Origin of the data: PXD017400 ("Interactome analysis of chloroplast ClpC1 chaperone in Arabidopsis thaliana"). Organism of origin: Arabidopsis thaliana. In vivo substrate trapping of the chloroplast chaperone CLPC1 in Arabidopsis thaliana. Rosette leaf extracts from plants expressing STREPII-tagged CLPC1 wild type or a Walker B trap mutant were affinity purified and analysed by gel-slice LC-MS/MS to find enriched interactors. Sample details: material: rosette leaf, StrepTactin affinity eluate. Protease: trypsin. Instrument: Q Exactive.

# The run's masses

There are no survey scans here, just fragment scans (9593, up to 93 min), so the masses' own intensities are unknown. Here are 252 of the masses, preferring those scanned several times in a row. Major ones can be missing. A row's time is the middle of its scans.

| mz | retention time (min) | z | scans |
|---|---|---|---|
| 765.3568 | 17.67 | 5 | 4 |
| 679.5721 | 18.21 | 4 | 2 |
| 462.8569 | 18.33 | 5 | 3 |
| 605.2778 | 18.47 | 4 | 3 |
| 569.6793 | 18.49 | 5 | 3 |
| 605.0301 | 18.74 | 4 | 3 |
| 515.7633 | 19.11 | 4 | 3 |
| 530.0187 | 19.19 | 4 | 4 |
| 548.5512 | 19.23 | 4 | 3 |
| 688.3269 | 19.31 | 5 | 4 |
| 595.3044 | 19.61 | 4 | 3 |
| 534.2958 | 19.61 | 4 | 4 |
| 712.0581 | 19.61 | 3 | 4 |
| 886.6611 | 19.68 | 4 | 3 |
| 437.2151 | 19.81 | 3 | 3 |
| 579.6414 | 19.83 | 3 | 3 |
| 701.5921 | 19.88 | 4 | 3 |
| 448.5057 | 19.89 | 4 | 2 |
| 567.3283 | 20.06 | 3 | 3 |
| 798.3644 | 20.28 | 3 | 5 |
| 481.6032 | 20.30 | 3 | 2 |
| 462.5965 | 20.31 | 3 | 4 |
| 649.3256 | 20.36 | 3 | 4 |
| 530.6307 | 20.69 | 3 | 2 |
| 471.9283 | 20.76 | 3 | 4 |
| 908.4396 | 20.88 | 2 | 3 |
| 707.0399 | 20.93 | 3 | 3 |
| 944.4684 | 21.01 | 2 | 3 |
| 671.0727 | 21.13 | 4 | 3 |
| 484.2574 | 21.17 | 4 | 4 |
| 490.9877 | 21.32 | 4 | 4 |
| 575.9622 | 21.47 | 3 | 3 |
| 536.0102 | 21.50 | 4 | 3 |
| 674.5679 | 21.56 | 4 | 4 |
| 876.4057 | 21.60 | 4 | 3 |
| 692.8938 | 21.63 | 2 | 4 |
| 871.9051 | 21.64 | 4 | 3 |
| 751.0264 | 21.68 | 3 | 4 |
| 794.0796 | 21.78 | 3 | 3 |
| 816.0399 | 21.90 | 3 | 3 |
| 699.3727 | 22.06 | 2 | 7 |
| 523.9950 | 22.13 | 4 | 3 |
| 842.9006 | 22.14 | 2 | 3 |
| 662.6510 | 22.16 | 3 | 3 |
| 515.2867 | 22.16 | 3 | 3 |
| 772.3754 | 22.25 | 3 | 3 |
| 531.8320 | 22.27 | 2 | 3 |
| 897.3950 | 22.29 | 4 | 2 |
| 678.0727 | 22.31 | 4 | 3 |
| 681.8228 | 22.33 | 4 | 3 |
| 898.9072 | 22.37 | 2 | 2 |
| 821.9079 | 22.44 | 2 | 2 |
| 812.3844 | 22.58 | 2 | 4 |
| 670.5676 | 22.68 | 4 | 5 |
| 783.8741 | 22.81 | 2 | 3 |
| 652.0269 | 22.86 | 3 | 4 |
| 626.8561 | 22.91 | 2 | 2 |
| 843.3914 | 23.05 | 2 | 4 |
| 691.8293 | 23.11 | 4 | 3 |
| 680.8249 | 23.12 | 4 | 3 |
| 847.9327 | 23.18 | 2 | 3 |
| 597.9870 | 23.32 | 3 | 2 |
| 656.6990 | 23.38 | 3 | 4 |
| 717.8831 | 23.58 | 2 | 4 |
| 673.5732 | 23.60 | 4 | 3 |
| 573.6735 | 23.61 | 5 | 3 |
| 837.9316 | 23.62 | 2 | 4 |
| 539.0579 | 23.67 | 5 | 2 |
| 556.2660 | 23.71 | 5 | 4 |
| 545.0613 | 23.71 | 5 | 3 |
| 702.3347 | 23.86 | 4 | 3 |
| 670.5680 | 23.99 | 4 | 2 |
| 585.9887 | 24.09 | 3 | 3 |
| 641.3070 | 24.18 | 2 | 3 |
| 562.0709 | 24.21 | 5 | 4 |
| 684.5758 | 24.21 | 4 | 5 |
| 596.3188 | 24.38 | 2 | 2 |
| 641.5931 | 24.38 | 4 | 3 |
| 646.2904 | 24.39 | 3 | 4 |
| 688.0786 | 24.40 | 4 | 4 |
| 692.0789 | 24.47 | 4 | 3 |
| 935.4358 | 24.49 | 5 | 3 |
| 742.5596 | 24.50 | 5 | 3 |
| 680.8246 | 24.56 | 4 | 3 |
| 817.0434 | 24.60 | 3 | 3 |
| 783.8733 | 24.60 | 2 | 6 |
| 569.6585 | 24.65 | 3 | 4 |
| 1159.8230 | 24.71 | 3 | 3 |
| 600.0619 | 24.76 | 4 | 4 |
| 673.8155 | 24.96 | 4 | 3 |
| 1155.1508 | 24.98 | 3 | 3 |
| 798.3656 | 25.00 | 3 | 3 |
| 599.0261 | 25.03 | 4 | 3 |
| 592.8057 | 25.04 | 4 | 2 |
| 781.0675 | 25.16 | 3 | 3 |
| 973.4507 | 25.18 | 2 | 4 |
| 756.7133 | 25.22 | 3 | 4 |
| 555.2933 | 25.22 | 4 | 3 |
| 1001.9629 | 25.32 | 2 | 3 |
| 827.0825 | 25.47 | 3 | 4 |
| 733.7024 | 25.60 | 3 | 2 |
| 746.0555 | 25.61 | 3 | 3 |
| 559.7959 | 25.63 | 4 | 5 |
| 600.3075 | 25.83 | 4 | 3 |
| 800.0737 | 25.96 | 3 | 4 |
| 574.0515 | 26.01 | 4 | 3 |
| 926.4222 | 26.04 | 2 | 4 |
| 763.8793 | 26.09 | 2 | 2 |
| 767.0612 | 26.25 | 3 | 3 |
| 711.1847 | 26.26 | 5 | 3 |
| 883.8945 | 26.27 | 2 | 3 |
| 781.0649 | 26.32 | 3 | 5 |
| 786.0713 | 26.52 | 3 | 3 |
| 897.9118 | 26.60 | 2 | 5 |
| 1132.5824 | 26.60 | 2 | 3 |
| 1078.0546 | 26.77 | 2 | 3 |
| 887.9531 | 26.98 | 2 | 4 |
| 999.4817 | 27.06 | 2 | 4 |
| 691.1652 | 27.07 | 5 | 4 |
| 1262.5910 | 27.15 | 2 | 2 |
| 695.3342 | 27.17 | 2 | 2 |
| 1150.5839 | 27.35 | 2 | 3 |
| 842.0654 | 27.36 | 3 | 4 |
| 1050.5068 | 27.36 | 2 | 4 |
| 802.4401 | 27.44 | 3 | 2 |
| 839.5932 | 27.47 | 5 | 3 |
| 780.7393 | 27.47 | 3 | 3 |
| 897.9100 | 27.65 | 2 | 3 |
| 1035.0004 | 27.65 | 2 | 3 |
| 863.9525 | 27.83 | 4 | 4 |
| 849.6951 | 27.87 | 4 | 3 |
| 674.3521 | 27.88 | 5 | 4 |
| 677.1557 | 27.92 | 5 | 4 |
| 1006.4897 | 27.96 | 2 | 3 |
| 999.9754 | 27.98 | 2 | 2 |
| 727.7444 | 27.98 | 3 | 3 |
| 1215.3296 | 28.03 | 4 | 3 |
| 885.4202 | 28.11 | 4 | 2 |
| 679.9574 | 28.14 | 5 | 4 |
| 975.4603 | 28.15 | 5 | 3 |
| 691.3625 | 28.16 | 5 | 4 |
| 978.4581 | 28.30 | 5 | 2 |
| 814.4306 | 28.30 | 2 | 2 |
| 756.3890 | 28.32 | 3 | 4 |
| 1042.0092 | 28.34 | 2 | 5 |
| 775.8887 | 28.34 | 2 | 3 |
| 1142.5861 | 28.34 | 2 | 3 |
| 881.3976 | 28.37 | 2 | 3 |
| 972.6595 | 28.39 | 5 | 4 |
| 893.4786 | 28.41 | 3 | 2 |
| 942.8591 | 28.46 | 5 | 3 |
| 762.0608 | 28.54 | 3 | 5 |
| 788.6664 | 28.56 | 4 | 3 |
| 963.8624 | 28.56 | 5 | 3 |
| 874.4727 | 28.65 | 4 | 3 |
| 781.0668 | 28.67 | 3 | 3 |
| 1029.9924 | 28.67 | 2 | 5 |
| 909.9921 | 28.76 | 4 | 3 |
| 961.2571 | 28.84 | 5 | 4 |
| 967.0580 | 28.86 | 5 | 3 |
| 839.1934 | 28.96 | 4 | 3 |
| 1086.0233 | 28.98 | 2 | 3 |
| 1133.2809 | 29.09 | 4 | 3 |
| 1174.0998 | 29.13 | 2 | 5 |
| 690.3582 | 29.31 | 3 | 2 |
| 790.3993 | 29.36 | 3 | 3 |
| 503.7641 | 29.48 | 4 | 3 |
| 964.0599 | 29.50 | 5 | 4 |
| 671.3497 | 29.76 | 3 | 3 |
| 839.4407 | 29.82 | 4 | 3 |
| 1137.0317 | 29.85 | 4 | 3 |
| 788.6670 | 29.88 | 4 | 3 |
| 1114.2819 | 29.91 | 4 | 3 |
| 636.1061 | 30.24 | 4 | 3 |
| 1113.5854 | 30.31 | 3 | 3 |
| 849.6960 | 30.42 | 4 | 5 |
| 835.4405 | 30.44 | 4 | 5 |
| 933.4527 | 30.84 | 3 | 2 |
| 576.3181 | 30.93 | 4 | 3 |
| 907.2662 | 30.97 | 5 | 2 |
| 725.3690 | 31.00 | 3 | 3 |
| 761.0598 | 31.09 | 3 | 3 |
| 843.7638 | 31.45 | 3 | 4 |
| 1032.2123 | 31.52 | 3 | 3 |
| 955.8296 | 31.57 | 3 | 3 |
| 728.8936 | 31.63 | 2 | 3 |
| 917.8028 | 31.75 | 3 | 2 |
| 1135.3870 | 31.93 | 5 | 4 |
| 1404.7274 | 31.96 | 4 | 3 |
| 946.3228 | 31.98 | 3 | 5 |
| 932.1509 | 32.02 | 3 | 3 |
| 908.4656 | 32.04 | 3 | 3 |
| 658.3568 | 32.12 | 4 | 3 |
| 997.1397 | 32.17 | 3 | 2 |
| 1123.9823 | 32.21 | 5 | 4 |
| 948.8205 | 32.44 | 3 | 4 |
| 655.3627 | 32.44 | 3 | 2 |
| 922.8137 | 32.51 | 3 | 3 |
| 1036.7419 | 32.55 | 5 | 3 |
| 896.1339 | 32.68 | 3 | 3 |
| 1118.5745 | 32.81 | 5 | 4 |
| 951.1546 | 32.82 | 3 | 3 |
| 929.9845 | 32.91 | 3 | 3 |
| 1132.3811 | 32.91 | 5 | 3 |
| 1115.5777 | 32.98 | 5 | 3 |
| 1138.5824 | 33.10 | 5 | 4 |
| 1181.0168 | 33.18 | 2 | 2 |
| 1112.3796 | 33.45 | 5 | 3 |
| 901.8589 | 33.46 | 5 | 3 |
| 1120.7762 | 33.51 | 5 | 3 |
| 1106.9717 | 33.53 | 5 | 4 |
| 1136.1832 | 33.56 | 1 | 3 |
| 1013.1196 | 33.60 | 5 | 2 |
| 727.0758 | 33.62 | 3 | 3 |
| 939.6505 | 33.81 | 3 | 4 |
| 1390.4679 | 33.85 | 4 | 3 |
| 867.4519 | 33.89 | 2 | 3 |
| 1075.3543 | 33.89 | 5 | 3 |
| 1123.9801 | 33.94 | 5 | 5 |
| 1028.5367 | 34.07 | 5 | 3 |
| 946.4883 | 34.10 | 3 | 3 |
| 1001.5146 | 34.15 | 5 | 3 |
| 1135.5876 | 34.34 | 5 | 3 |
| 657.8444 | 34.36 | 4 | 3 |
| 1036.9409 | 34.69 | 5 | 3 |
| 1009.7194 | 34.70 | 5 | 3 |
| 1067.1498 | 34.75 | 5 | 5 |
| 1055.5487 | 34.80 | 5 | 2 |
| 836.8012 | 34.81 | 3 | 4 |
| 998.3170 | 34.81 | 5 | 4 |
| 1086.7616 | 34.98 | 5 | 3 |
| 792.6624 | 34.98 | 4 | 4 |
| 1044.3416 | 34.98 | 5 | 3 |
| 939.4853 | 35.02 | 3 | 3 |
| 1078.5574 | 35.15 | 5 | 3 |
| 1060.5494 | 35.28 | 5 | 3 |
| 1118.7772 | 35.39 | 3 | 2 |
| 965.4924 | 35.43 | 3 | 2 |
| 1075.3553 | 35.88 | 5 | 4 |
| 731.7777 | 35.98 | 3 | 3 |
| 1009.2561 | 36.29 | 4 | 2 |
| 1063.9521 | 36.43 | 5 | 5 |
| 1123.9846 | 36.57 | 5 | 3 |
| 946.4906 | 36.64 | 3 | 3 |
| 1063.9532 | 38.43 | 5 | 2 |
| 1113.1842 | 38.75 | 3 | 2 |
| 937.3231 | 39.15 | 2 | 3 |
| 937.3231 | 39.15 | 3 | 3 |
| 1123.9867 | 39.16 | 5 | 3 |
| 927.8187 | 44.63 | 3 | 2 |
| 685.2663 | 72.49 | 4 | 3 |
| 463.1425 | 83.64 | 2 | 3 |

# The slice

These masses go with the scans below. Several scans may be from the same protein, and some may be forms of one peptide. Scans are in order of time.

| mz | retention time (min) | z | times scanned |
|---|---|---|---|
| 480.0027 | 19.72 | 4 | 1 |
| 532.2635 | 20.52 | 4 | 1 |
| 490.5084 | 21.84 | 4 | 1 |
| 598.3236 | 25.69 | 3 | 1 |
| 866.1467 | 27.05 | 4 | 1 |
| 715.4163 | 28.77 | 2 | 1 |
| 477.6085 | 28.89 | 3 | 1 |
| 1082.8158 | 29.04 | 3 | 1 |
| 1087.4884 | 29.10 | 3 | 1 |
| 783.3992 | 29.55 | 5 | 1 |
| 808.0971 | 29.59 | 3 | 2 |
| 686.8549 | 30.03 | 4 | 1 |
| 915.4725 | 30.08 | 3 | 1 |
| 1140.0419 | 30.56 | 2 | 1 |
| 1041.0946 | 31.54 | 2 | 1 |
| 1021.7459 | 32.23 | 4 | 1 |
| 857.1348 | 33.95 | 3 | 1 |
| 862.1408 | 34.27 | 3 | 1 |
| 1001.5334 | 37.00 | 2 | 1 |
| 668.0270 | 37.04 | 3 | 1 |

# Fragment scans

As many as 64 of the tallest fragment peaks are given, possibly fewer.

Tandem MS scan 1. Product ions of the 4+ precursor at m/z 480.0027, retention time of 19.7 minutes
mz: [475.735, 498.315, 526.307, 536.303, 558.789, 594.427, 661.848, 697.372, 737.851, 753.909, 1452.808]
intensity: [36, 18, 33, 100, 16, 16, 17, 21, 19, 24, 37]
Top candidate: HC(+57.02)LLANHGVNIEDLRR (90%)
Source protein: Arogenate dehydratase/prephenate dehydratase 2, chloroplastic (ADT2, Q9SSE7)
Peak identities: [(536.303, "y9++"), (753.909, "y13++"), (697.372, "y12++"), (661.848, "y11++")]

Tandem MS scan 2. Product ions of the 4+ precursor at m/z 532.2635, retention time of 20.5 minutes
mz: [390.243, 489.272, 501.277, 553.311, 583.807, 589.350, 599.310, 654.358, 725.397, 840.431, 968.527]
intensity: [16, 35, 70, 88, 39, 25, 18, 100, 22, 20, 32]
Top candidate: FQTPSDHFPTSNLTYSKR (90%)
Source protein: hypothetical protein (At1g30170, A0A7G2DTY5)
Peak identities: [(654.358, "y5+"), (553.311, "y4+"), (583.807, "y10++"), (968.527, "y8+"), (390.243, "y3+")]

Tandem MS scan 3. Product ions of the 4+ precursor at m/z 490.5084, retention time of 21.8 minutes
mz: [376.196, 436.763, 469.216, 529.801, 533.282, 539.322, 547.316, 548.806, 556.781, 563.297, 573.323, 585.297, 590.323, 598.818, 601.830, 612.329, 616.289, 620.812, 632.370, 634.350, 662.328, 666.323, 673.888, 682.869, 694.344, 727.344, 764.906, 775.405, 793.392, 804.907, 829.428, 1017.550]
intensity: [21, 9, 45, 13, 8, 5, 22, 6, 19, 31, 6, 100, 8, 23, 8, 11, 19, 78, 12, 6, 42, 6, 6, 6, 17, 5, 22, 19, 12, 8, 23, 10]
Top candidate: VTTEFNHINKLDLVC(+57.02)R (90%)
Source protein: Phytochrome-associated serine/threonine-protein phosphatase 3 (FYPP3, Q9LHE7)
Peak identities: [(662.328, "y5+"), (829.428, "y13++"), (764.906, "y12++"), (775.405, "y6+"), (1017.550, "y8+"), (634.350, "y10++")]

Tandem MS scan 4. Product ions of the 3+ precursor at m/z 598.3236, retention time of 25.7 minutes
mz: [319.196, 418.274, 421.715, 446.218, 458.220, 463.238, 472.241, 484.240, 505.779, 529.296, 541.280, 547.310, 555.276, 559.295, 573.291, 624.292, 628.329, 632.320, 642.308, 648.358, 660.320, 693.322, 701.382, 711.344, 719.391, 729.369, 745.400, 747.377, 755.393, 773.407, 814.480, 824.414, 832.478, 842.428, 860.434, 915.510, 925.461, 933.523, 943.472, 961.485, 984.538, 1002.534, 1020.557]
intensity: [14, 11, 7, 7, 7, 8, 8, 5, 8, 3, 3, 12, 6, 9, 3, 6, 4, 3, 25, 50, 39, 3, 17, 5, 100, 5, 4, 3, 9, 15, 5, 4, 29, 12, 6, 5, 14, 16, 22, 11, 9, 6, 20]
Top candidate: DVKDTTISTLATEVTAK (99%)
Source protein: 26S proteasome non-ATPase regulatory subunit 7 homolog A (RPN8A, O24412) (or a close relative)
Peak identities: [(719.391, "y7+"), (648.358, "y6+"), (660.320, "b6+"), (832.478, "y8+"), (642.308, "b6-H2O+"), (943.472, "b9-H2O+"), (1020.557, "y10+"), (701.382, "y7-H2O+"), (933.523, "y9+"), (773.407, "b7+"), (319.196, "y3+"), (547.310, "y5+"), (842.428, "b8-H2O+"), (961.485, "b9+"), (418.274, "y4+"), (755.393, "b7-H2O+"), (472.241, "b9-H2O++"), (421.715, "b8-H2O++"), (458.220, "b4+"), (1002.534, "y10-H2O+"), (860.434, "b8+"), (915.510, "y9-H2O+"), (729.369, "b14-NH3++"), (814.480, "y8-H2O+"), (529.296, "y5-H2O+")]

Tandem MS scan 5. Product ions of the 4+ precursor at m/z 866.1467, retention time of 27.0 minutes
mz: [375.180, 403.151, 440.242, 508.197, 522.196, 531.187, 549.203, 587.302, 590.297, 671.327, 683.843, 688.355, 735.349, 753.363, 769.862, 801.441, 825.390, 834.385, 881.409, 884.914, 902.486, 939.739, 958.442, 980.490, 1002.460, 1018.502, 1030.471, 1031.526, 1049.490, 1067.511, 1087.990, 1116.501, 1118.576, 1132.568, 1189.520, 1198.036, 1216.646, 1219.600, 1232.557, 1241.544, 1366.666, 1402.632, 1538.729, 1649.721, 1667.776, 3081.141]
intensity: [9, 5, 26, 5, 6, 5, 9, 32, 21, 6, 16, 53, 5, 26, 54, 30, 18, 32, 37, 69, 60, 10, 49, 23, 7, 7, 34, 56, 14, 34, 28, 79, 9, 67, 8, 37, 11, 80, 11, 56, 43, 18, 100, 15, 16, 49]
Top candidate: SKTC(+57.02)LYQVSYGDGSFTEGDFSTETLTFHGAR (99%)
Source protein: Eukaryotic aspartyl protease family protein (F15G16.210, Q9M356)
Peak identities: [(1538.729, "y14+"), (1219.600, "y11+"), (1116.501, "y21++"), (884.914, "y16++"), (1132.568, "y10+"), (902.486, "y8+"), (1241.544, "y23++"), (1031.526, "y9+"), (769.862, "y14++"), (688.355, "y6+"), (958.442, "y17++"), (1366.666, "y12+"), (881.409, "b7+"), (1198.036, "y22++"), (1030.471, "y19++"), (1067.511, "b9+"), (587.302, "y5+"), (834.385, "y15++"), (801.441, "y7+"), (1087.990, "y20++"), (440.242, "y4+"), (753.363, "b6+"), (980.490, "b8+"), (590.297, "b5+"), (825.390, "y15-H2O++"), (1402.632, "b12+"), (1667.776, "y15+"), (683.843, "y12++"), (1049.490, "b9-H2O+"), (1232.557, "y23-H2O++"), (1189.520, "y22-NH3++"), (671.327, "y6-NH3+"), (735.349, "b6-H2O+")]

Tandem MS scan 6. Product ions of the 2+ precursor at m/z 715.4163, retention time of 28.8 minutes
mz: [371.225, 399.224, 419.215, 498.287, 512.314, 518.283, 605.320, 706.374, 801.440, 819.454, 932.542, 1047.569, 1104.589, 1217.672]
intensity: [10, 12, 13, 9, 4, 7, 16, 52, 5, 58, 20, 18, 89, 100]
Top candidate: LVLGDIITSVNGTK (99%)
Source protein: Protease Do-like 1, chloroplastic (DEGP1, O22609)
Peak identities: [(1217.672, "y12+"), (1104.589, "y11+"), (819.454, "y8+"), (706.374, "y7+"), (932.542, "y9+"), (1047.569, "y10+"), (605.320, "y6+"), (399.224, "internal-LGDI"), (498.287, "b5+"), (518.283, "y5+"), (801.440, "y8-H2O+")]

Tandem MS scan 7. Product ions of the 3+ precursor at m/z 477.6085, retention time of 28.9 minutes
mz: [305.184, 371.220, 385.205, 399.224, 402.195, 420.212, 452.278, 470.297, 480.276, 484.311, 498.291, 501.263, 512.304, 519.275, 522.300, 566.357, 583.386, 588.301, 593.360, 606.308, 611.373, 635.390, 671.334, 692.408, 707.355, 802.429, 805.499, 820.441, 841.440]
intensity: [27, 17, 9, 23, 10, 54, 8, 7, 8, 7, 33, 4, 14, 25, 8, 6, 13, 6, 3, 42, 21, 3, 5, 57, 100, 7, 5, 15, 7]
Compared with scan 6, the neutral mass is about 0.99 Da heavier. Shared peaks include that scan's b5+. Moved by the same mass: scan 6's y5+ to 519.275, y6+ to 606.308, y7+ to 707.355, y8+ to 820.441.
Top candidate: LVLGDIITSVN(+0.98)GTK (99%)
Source protein: Protease Do-like 1, chloroplastic (DEGP1, O22609)
Peak identities: [(707.355, "y7+"), (420.212, "y4+"), (606.308, "y6+"), (498.291, "b5+"), (305.184, "y3+"), (519.275, "y5+"), (399.224, "internal-LGDI"), (611.373, "b6+"), (820.441, "y8+"), (402.195, "y4-H2O+"), (385.205, "internal-VLGD"), (480.276, "b5-H2O+"), (802.429, "y8-H2O+"), (470.297, "a5+"), (588.301, "y6-H2O+"), (501.263, "y5-H2O+"), (593.360, "b6-H2O+")]

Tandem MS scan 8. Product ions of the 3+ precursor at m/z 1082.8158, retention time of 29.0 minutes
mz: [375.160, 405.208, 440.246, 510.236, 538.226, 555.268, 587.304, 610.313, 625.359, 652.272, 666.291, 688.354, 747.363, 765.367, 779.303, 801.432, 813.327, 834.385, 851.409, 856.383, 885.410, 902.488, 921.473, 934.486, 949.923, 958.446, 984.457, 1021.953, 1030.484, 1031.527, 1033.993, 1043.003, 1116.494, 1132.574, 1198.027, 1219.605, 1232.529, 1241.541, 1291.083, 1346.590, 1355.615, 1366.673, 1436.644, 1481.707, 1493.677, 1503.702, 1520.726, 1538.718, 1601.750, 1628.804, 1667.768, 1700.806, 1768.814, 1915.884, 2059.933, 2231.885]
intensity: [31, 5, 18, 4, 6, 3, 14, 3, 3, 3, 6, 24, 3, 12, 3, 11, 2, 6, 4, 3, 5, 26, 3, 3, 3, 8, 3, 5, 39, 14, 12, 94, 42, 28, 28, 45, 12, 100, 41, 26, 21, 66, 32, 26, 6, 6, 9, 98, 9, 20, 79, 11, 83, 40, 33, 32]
Against scan 5, this peptide measures about 215.13 Da lighter. The peaks in common include scan 5's y14+, y15+, y15++, y17++, y19++, y21++, y22++ and y23++. Moved by the same mass: scan 5's b6+ to 538.226 (b4+ here), b7+ to 666.291 (b5+ here), b8+ to 765.367 (b6+ here).
Top candidate: TC(+57.02)LYQVSYGDGSFTEGDFSTETLTFHGAR (99%)
Source protein: Eukaryotic aspartyl protease family protein (F15G16.210, Q9M356)
Peak identities: [(1241.541, "y23++"), (1538.718, "y14+"), (1768.814, "y16+"), (1667.768, "y15+"), (1366.673, "y12+"), (1219.605, "y11+"), (1116.494, "y21++"), (1291.083, "y24++"), (1915.884, "y17+"), (1030.484, "y19++"), (2059.933, "y19+"), (1436.644, "y26++"), (1198.027, "y22++"), (1132.574, "y10+"), (902.488, "y8+"), (1481.707, "y13+"), (1346.590, "y25-NH3++"), (688.354, "y6+"), (1031.527, "y9+"), (587.304, "y5+"), (765.367, "b6+"), (1232.529, "y23-H2O++"), (801.432, "y7+"), (1520.726, "y14-H2O+"), (958.446, "y17++"), (666.291, "b5+"), (538.226, "b4+"), (834.385, "y15++"), (1021.953, "y19-NH3++"), (510.236, "a4+"), (949.923, "y17-NH3++"), (610.313, "y11++")]

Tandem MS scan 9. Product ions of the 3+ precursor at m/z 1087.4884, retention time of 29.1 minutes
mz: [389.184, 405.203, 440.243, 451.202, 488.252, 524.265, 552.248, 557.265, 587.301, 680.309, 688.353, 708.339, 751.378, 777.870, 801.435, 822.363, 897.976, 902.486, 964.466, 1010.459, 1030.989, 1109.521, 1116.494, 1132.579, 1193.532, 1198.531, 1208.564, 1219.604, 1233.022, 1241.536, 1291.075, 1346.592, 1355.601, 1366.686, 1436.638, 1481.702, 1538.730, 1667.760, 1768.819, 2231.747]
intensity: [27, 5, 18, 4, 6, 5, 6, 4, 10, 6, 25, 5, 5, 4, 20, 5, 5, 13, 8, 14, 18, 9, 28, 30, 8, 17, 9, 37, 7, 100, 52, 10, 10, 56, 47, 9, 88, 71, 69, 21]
Compared with scan 8, this peptide measures about 14.02 Da heavier. Recurring here: scan 8's y13+, y14+, y15+, y16+, y21++, y23++, y24++ and y26++. Moved by the same mass: that scan's b4+ to 552.248, b5+ to 680.309.
Top candidate: TC(+71.04)LYQVSYGDGSFTEGDFSTETLTFHGAR (70%)
Source protein: Eukaryotic aspartyl protease family protein (F15G16.210, Q9M356), if the peptide is right
Peak identities: [(1241.536, "y23++"), (1538.730, "y14+"), (1667.760, "y15+"), (1768.819, "y16+"), (1366.686, "y12+"), (1291.075, "y24++"), (1436.638, "y26++"), (1219.604, "y11+"), (1132.579, "y10+"), (1116.494, "y21++"), (389.184, "b3+"), (688.353, "y6+"), (801.435, "y7+"), (440.243, "y4+"), (902.486, "y8+"), (587.301, "y5+"), (1346.592, "y25-NH3++"), (1481.702, "y13+"), (1233.022, "y23-NH3++"), (680.309, "b5+"), (552.248, "b4+"), (451.202, "internal-C(+71.04)LY")]

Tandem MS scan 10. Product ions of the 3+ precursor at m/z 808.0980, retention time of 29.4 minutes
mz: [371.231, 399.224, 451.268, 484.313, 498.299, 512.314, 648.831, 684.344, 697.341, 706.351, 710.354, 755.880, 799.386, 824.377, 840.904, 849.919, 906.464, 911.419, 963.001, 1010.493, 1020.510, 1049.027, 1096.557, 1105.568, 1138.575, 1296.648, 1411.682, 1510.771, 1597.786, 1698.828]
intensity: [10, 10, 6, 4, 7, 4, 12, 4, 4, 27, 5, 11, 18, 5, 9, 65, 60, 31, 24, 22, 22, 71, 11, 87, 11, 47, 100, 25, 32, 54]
Against scan 7, the neutral mass is about 991.47 Da heavier. Recurring here: that scan's b5+. Shifted by that mass: scan 7's y3+ to 1296.648 (y12+ here), y4+ to 1411.682 (y13+ here), y5+ to 1510.771 (y14+ here), y6+ to 1597.786 (y15+ here), y7+ to 1698.828 (y16+ here).
Top candidate: LVLGDIITSVN(+0.98)GTKVSNGSDLYR (99%)
Source protein: Protease Do-like 1, chloroplastic (DEGP1, O22609)
Peak identities: [(1411.682, "y13+"), (1105.568, "y21++"), (1049.027, "y20++"), (849.919, "y16++"), (906.464, "y17++"), (1698.828, "y16+"), (1296.648, "y12+"), (1597.786, "y15+"), (911.419, "y8+"), (706.351, "y13++"), (1510.771, "y14+"), (963.001, "y18++"), (1020.510, "y19++"), (1010.493, "y9+"), (799.386, "y15++"), (648.831, "y12++"), (755.880, "y14++"), (1096.557, "y21-H2O++"), (1138.575, "y10+"), (399.224, "internal-LGDI"), (840.904, "y16-H2O++"), (498.299, "b5+"), (451.268, "y3+"), (710.354, "y6+"), (824.377, "y7+"), (697.341, "y13-H2O++")]

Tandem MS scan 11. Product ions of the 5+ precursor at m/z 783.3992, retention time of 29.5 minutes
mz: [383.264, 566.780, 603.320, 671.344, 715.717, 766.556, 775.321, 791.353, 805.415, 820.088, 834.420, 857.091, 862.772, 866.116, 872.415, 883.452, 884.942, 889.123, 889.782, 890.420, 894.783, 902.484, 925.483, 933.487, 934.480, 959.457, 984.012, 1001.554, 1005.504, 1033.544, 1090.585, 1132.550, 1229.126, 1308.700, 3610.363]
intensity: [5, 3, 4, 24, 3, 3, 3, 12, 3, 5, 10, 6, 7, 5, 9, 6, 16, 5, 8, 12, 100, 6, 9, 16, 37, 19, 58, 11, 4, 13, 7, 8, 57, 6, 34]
Top candidate: QDAFTLDVLEVPQGSGSGFVWDKQGHIVTNYHVIR (90%)
Source protein: Protease Do-like 1, chloroplastic (DEGP1, O22609)
Peak identities: [(894.783, "y24+++"), (1229.126, "y22++"), (933.487, "y15++"), (890.420, "b8+"), (791.353, "b7+"), (1001.554, "y8+"), (872.415, "b8-H2O+"), (1132.550, "b10+"), (902.484, "y7+"), (1308.700, "y11+")]

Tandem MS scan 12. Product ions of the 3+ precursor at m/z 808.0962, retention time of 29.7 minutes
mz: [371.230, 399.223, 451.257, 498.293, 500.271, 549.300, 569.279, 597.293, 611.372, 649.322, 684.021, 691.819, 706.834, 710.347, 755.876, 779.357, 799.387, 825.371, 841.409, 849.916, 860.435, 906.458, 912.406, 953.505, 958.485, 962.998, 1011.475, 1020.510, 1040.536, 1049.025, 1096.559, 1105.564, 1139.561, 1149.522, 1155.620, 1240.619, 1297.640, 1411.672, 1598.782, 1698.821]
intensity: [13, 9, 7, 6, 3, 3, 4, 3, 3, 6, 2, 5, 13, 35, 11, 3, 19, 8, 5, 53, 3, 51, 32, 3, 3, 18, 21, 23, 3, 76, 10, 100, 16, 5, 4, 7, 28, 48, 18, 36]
The same precursor as scan 10 and at about the same time. A modification may sit on another residue here, which would move the fragments between the two sites. The peaks in common include scan 10's y15++, y16+, y16++, y17++, y18++, y19++, y20++ and y21++.
Top candidate: LVLGDIITSVNGTKVSN(+0.98)GSDLYR (99%)
Source protein: Protease Do-like 1, chloroplastic (DEGP1, O22609)
Peak identities: [(1105.564, "y21++"), (1049.025, "y20++"), (849.916, "y16++"), (906.458, "y17++"), (1411.672, "y13+"), (1698.821, "y16+"), (710.347, "y6+"), (912.406, "y8+"), (1297.640, "y12+"), (1020.510, "y19++"), (1011.475, "y9+"), (799.387, "y15++"), (962.998, "y18++"), (1139.561, "y10+"), (755.876, "y14++"), (1096.559, "y21-H2O++"), (399.223, "internal-LGDI"), (825.371, "y7+"), (1240.619, "y11+"), (498.293, "b5+"), (649.322, "y12++"), (841.409, "y16-NH3++"), (611.372, "b6+")]

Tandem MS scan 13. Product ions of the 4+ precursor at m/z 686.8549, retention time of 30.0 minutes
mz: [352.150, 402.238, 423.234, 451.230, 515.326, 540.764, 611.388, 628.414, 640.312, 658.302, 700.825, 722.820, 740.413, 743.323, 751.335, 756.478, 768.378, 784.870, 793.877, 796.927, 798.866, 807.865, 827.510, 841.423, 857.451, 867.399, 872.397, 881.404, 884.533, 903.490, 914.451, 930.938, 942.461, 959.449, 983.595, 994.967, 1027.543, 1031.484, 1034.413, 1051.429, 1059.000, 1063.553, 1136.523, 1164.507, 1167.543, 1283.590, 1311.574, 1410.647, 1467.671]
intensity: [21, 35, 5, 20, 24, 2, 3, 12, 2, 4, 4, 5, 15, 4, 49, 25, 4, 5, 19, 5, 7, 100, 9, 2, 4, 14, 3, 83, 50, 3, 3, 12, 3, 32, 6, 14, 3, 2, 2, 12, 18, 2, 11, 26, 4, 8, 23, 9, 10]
Top candidate: no confident match

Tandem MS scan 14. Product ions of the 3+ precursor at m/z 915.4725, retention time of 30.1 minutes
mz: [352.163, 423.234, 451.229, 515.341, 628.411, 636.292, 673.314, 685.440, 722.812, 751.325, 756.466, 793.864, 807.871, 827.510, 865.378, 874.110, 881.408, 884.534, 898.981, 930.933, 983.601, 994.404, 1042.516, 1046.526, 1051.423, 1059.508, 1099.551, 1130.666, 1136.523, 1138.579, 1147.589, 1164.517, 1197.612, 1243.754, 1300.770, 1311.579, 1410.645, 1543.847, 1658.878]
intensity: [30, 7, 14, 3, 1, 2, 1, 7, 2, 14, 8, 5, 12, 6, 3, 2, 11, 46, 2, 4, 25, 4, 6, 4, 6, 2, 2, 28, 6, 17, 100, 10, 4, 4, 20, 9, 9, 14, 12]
Top candidate: VDHVPLGC(+71.04)GHDNEGLFVGAAGLLGLGR (70%)
Source protein: Eukaryotic aspartyl protease family protein (F15G16.210, Q9M356), if the peptide is right
Peak identities: [(1147.589, "y23++"), (884.534, "y10+"), (352.163, "b3+"), (1130.666, "y12+"), (983.601, "y11+"), (1300.770, "y14+"), (1138.579, "y23-H2O++"), (451.229, "b4+"), (1543.847, "y16+"), (751.325, "b14++"), (1658.878, "y17+"), (807.871, "b15++"), (881.408, "b16++"), (756.466, "y8+"), (685.440, "y7+"), (423.234, "a4+"), (1042.516, "y21++"), (827.510, "y9+"), (930.933, "b17++"), (1243.754, "y13+"), (722.812, "b13++"), (636.292, "internal-PLGC(+71.04)GH"), (628.411, "y6+")]

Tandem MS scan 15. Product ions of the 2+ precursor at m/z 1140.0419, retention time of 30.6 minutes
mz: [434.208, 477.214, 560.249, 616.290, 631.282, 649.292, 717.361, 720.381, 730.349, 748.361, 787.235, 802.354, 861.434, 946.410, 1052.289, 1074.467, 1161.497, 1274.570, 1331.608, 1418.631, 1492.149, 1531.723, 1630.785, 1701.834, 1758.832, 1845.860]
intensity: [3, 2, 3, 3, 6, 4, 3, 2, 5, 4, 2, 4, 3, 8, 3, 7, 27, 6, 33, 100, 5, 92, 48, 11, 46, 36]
Top candidate: TAGGFSGAVISGLSQGSGEYFMR (99%)
Source protein: Eukaryotic aspartyl protease family protein (F15G16.210, Q9M356)
Peak identities: [(1418.631, "y13+"), (1531.723, "y14+"), (1630.785, "y15+"), (1758.832, "y17+"), (1845.860, "y18+"), (1331.608, "y12+"), (1161.497, "y10+"), (1701.834, "y16+"), (946.410, "y8+"), (1074.467, "y9+"), (1274.570, "y11+"), (631.282, "b8-H2O+"), (730.349, "b9-H2O+"), (748.361, "b9+"), (649.292, "b8+"), (802.354, "y6+"), (616.290, "y4+"), (560.249, "b7-H2O+"), (861.434, "b10+"), (434.208, "b5+")]

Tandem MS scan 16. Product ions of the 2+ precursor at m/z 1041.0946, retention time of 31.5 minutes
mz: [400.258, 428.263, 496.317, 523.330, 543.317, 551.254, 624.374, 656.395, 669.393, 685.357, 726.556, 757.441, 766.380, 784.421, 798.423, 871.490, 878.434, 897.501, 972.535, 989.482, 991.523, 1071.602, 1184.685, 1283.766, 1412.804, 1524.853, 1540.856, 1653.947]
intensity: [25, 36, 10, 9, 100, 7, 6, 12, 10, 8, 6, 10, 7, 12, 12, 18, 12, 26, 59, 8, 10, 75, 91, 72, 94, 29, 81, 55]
Top candidate: LSGGLLQEVIVTNTLPVAEK (99%)
Source protein: Ribose-phosphate pyrophosphokinase 1, chloroplastic (PRS1, Q42581)
Peak identities: [(543.317, "y5+"), (1412.804, "y13+"), (1184.685, "y11+"), (1540.856, "y14+"), (1071.602, "y10+"), (1283.766, "y12+"), (972.535, "y9+"), (1653.947, "y15+"), (897.501, "b9+"), (871.490, "y8+"), (656.395, "y6+"), (798.423, "b8+"), (669.393, "b7+"), (757.441, "y7+"), (523.330, "b6-H2O+")]

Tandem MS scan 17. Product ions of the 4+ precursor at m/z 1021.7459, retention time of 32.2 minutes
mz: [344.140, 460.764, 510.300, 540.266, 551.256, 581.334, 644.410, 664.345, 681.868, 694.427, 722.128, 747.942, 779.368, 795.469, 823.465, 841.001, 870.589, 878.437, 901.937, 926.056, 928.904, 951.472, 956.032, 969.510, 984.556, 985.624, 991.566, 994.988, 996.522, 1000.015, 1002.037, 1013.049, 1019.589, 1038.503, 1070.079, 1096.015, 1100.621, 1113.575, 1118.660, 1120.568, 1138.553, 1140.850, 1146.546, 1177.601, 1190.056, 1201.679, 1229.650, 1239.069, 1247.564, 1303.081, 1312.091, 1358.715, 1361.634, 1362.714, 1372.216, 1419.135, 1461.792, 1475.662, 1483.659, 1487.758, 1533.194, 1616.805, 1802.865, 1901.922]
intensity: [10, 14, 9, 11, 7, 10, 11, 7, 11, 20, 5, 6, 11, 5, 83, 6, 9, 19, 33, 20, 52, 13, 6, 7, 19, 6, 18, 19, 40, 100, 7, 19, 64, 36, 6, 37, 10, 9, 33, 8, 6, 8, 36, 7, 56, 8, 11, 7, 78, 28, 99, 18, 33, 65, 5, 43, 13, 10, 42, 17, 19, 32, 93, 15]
Top candidate: VREPVIEPVVEDVEDSTDSSVGEEEEEDDLIKEIVR (99%)
Source protein: Similarity to ribosomal protein 30S subunit (Q9FLV3)
Peak identities: [(1312.091, "y23++"), (1802.865, "y15+"), (823.465, "b7+"), (1247.564, "y22++"), (1362.714, "b12+"), (1019.589, "b9+"), (1190.056, "y21++"), (1419.135, "y25++"), (1483.659, "y26++"), (1096.015, "y19++"), (1038.503, "y18++"), (1146.546, "y20++"), (1118.660, "b10+"), (901.937, "y15++"), (1361.634, "y24++"), (1616.805, "y13+"), (1303.081, "y23-H2O++"), (694.427, "b6+"), (1533.194, "y27++"), (994.988, "y17++"), (1358.715, "y11+"), (1487.758, "y12+"), (1901.922, "y16+"), (460.764, "b8++"), (951.472, "y16++"), (1461.792, "b13+"), (540.266, "internal-PVVED"), (681.868, "b12++"), (644.410, "y5+"), (1100.621, "y9+"), (581.334, "b5+"), (510.300, "b9++"), (1239.069, "y22-NH3++"), (795.469, "a7+")]

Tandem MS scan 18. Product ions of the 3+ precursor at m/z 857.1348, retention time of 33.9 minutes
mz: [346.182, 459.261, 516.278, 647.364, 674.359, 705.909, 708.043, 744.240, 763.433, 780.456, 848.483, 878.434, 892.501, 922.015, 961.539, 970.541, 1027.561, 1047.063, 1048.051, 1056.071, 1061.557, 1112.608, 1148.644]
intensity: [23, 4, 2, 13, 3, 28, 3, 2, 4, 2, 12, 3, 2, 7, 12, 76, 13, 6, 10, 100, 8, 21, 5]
Top candidate: (+27.99)-VFAIGNPFGLDHTLTTGVISGLRR (40%)
Source protein: Protease Do-like 1, chloroplastic (DEGP1, O22609), if the peptide is right
Peak identities: [(1056.071, "y20++"), (970.541, "y18++"), (705.909, "y13++"), (346.182, "b3+"), (1112.608, "y21++"), (1027.561, "y19++"), (848.483, "y16++"), (961.539, "y18-H2O++"), (922.015, "y17++"), (1047.063, "y20-H2O++"), (459.261, "b4+"), (763.433, "y14++"), (516.278, "b5+")]

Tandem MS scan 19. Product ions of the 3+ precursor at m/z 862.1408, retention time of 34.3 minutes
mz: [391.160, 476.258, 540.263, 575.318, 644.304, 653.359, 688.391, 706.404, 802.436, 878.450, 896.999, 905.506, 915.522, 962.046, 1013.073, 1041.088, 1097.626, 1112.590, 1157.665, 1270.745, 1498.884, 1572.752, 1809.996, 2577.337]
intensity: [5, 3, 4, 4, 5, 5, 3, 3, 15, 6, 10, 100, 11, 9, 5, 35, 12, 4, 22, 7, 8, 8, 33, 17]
Top candidate: FGGELGTIPVDDLINKINIAVETR (90%)
Source protein: Threonine--tRNA ligase, chloroplastic/mitochondrial 2 (EMB2761, F4IFC5)
Peak identities: [(905.506, "y16++"), (1809.996, "y16+"), (1157.665, "y10+"), (802.436, "y7+"), (1097.626, "y20++"), (915.522, "y8+"), (896.999, "y16-NH3++"), (962.046, "y17++"), (1270.745, "y11+"), (644.304, "b7-H2O+"), (391.160, "b4+"), (575.318, "y5+"), (540.263, "internal-PVDDL"), (688.391, "y6+")]

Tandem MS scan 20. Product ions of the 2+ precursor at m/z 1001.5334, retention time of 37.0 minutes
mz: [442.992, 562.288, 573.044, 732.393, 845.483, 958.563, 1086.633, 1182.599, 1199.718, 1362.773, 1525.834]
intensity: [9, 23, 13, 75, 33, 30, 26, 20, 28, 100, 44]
Top candidate: LDTFYYLQLLGISVGGSR (90%)
Source protein: Eukaryotic aspartyl protease family protein (F15G16.210, Q9M356)
Peak identities: [(1362.773, "y13+"), (732.393, "y8+"), (1525.834, "y14+"), (845.483, "y9+"), (958.563, "y10+"), (1199.718, "y12+"), (1086.633, "y11+"), (562.288, "y6+")]

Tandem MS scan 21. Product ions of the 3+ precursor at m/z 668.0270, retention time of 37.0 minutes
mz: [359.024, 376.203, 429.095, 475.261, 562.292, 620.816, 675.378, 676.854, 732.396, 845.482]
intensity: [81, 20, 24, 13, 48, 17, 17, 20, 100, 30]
Same neutral mass as scan 20, at another charge and at about the same time. Recurring here: that scan's y6+, y8+ and y9+.
Top candidate: LDTFYYLQLLGISVGGSR (90%)
Source protein: Eukaryotic aspartyl protease family protein (F15G16.210, Q9M356)
Peak identities: [(732.396, "y8+"), (562.292, "y6+"), (845.482, "y9+"), (675.378, "y7+"), (475.261, "y5+")]

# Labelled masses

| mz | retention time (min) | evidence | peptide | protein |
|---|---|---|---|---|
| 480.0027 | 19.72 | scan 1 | HC(+57.02)LLANHGVNIEDLRR | ADT2 |
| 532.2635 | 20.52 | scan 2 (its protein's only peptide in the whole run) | FQTPSDHFPTSNLTYSKR | hypothetical protein (A0A7G2DTY5) (rests on one peptide) |
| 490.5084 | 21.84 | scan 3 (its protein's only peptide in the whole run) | VTTEFNHINKLDLVC(+57.02)R | FYPP3 (rests on one peptide) |
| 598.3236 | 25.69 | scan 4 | DVKDTTISTLATEVTAK | RPN8A (or a close relative) |
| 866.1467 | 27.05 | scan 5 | SKTC(+57.02)LYQVSYGDGSFTEGDFSTETLTFHGAR | F15G16.210 |
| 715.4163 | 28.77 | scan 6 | LVLGDIITSVNGTK | DEGP1 |
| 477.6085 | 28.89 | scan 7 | LVLGDIITSVN(+0.98)GTK | DEGP1 |
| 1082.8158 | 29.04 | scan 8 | TC(+57.02)LYQVSYGDGSFTEGDFSTETLTFHGAR | F15G16.210 |
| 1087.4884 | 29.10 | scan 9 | TC(+71.04)LYQVSYGDGSFTEGDFSTETLTFHGAR (uncertain) | F15G16.210, if the peptide is right |
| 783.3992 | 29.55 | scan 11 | QDAFTLDVLEVPQGSGSGFVWDKQGHIVTNYHVIR | DEGP1 |
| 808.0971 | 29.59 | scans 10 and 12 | LVLGDIITSVN(+0.98)GTKVSNGSDLYR | DEGP1 |
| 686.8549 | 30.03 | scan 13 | no label | - |
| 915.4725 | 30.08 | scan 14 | VDHVPLGC(+71.04)GHDNEGLFVGAAGLLGLGR (uncertain) | F15G16.210, if the peptide is right |
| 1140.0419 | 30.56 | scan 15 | TAGGFSGAVISGLSQGSGEYFMR | F15G16.210 |
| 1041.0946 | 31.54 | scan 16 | LSGGLLQEVIVTNTLPVAEK | PRS1 |
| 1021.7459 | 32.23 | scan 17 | VREPVIEPVVEDVEDSTDSSVGEEEEEDDLIKEIVR | Similarity to ribosomal protein 30S subunit (Q9FLV3) |
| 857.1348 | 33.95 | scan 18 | (+27.99)-VFAIGNPFGLDHTLTTGVISGLRR (only a guess) | DEGP1, if the peptide is right |
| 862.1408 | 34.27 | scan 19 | FGGELGTIPVDDLINKINIAVETR | EMB2761 |
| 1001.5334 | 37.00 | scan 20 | LDTFYYLQLLGISVGGSR | F15G16.210 |
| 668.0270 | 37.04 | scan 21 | LDTFYYLQLLGISVGGSR | F15G16.210 |

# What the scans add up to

- Scans 5, 8, 15, 20 and 21: 4 peptides of Eukaryotic aspartyl protease family protein (F15G16.210, Q9M356). These scans cover residues 116-138, 209-239 and 325-342 of its 483 residues. Scans 9 and 14 may belong here too.
- Scans 6, 7, 10, 11 and 12: 3 peptides of Protease Do-like 1, chloroplastic (DEGP1, O22609). These scans cover residues 142-176 and 382-404 of its 439 residues. Scan 18 may belong here too.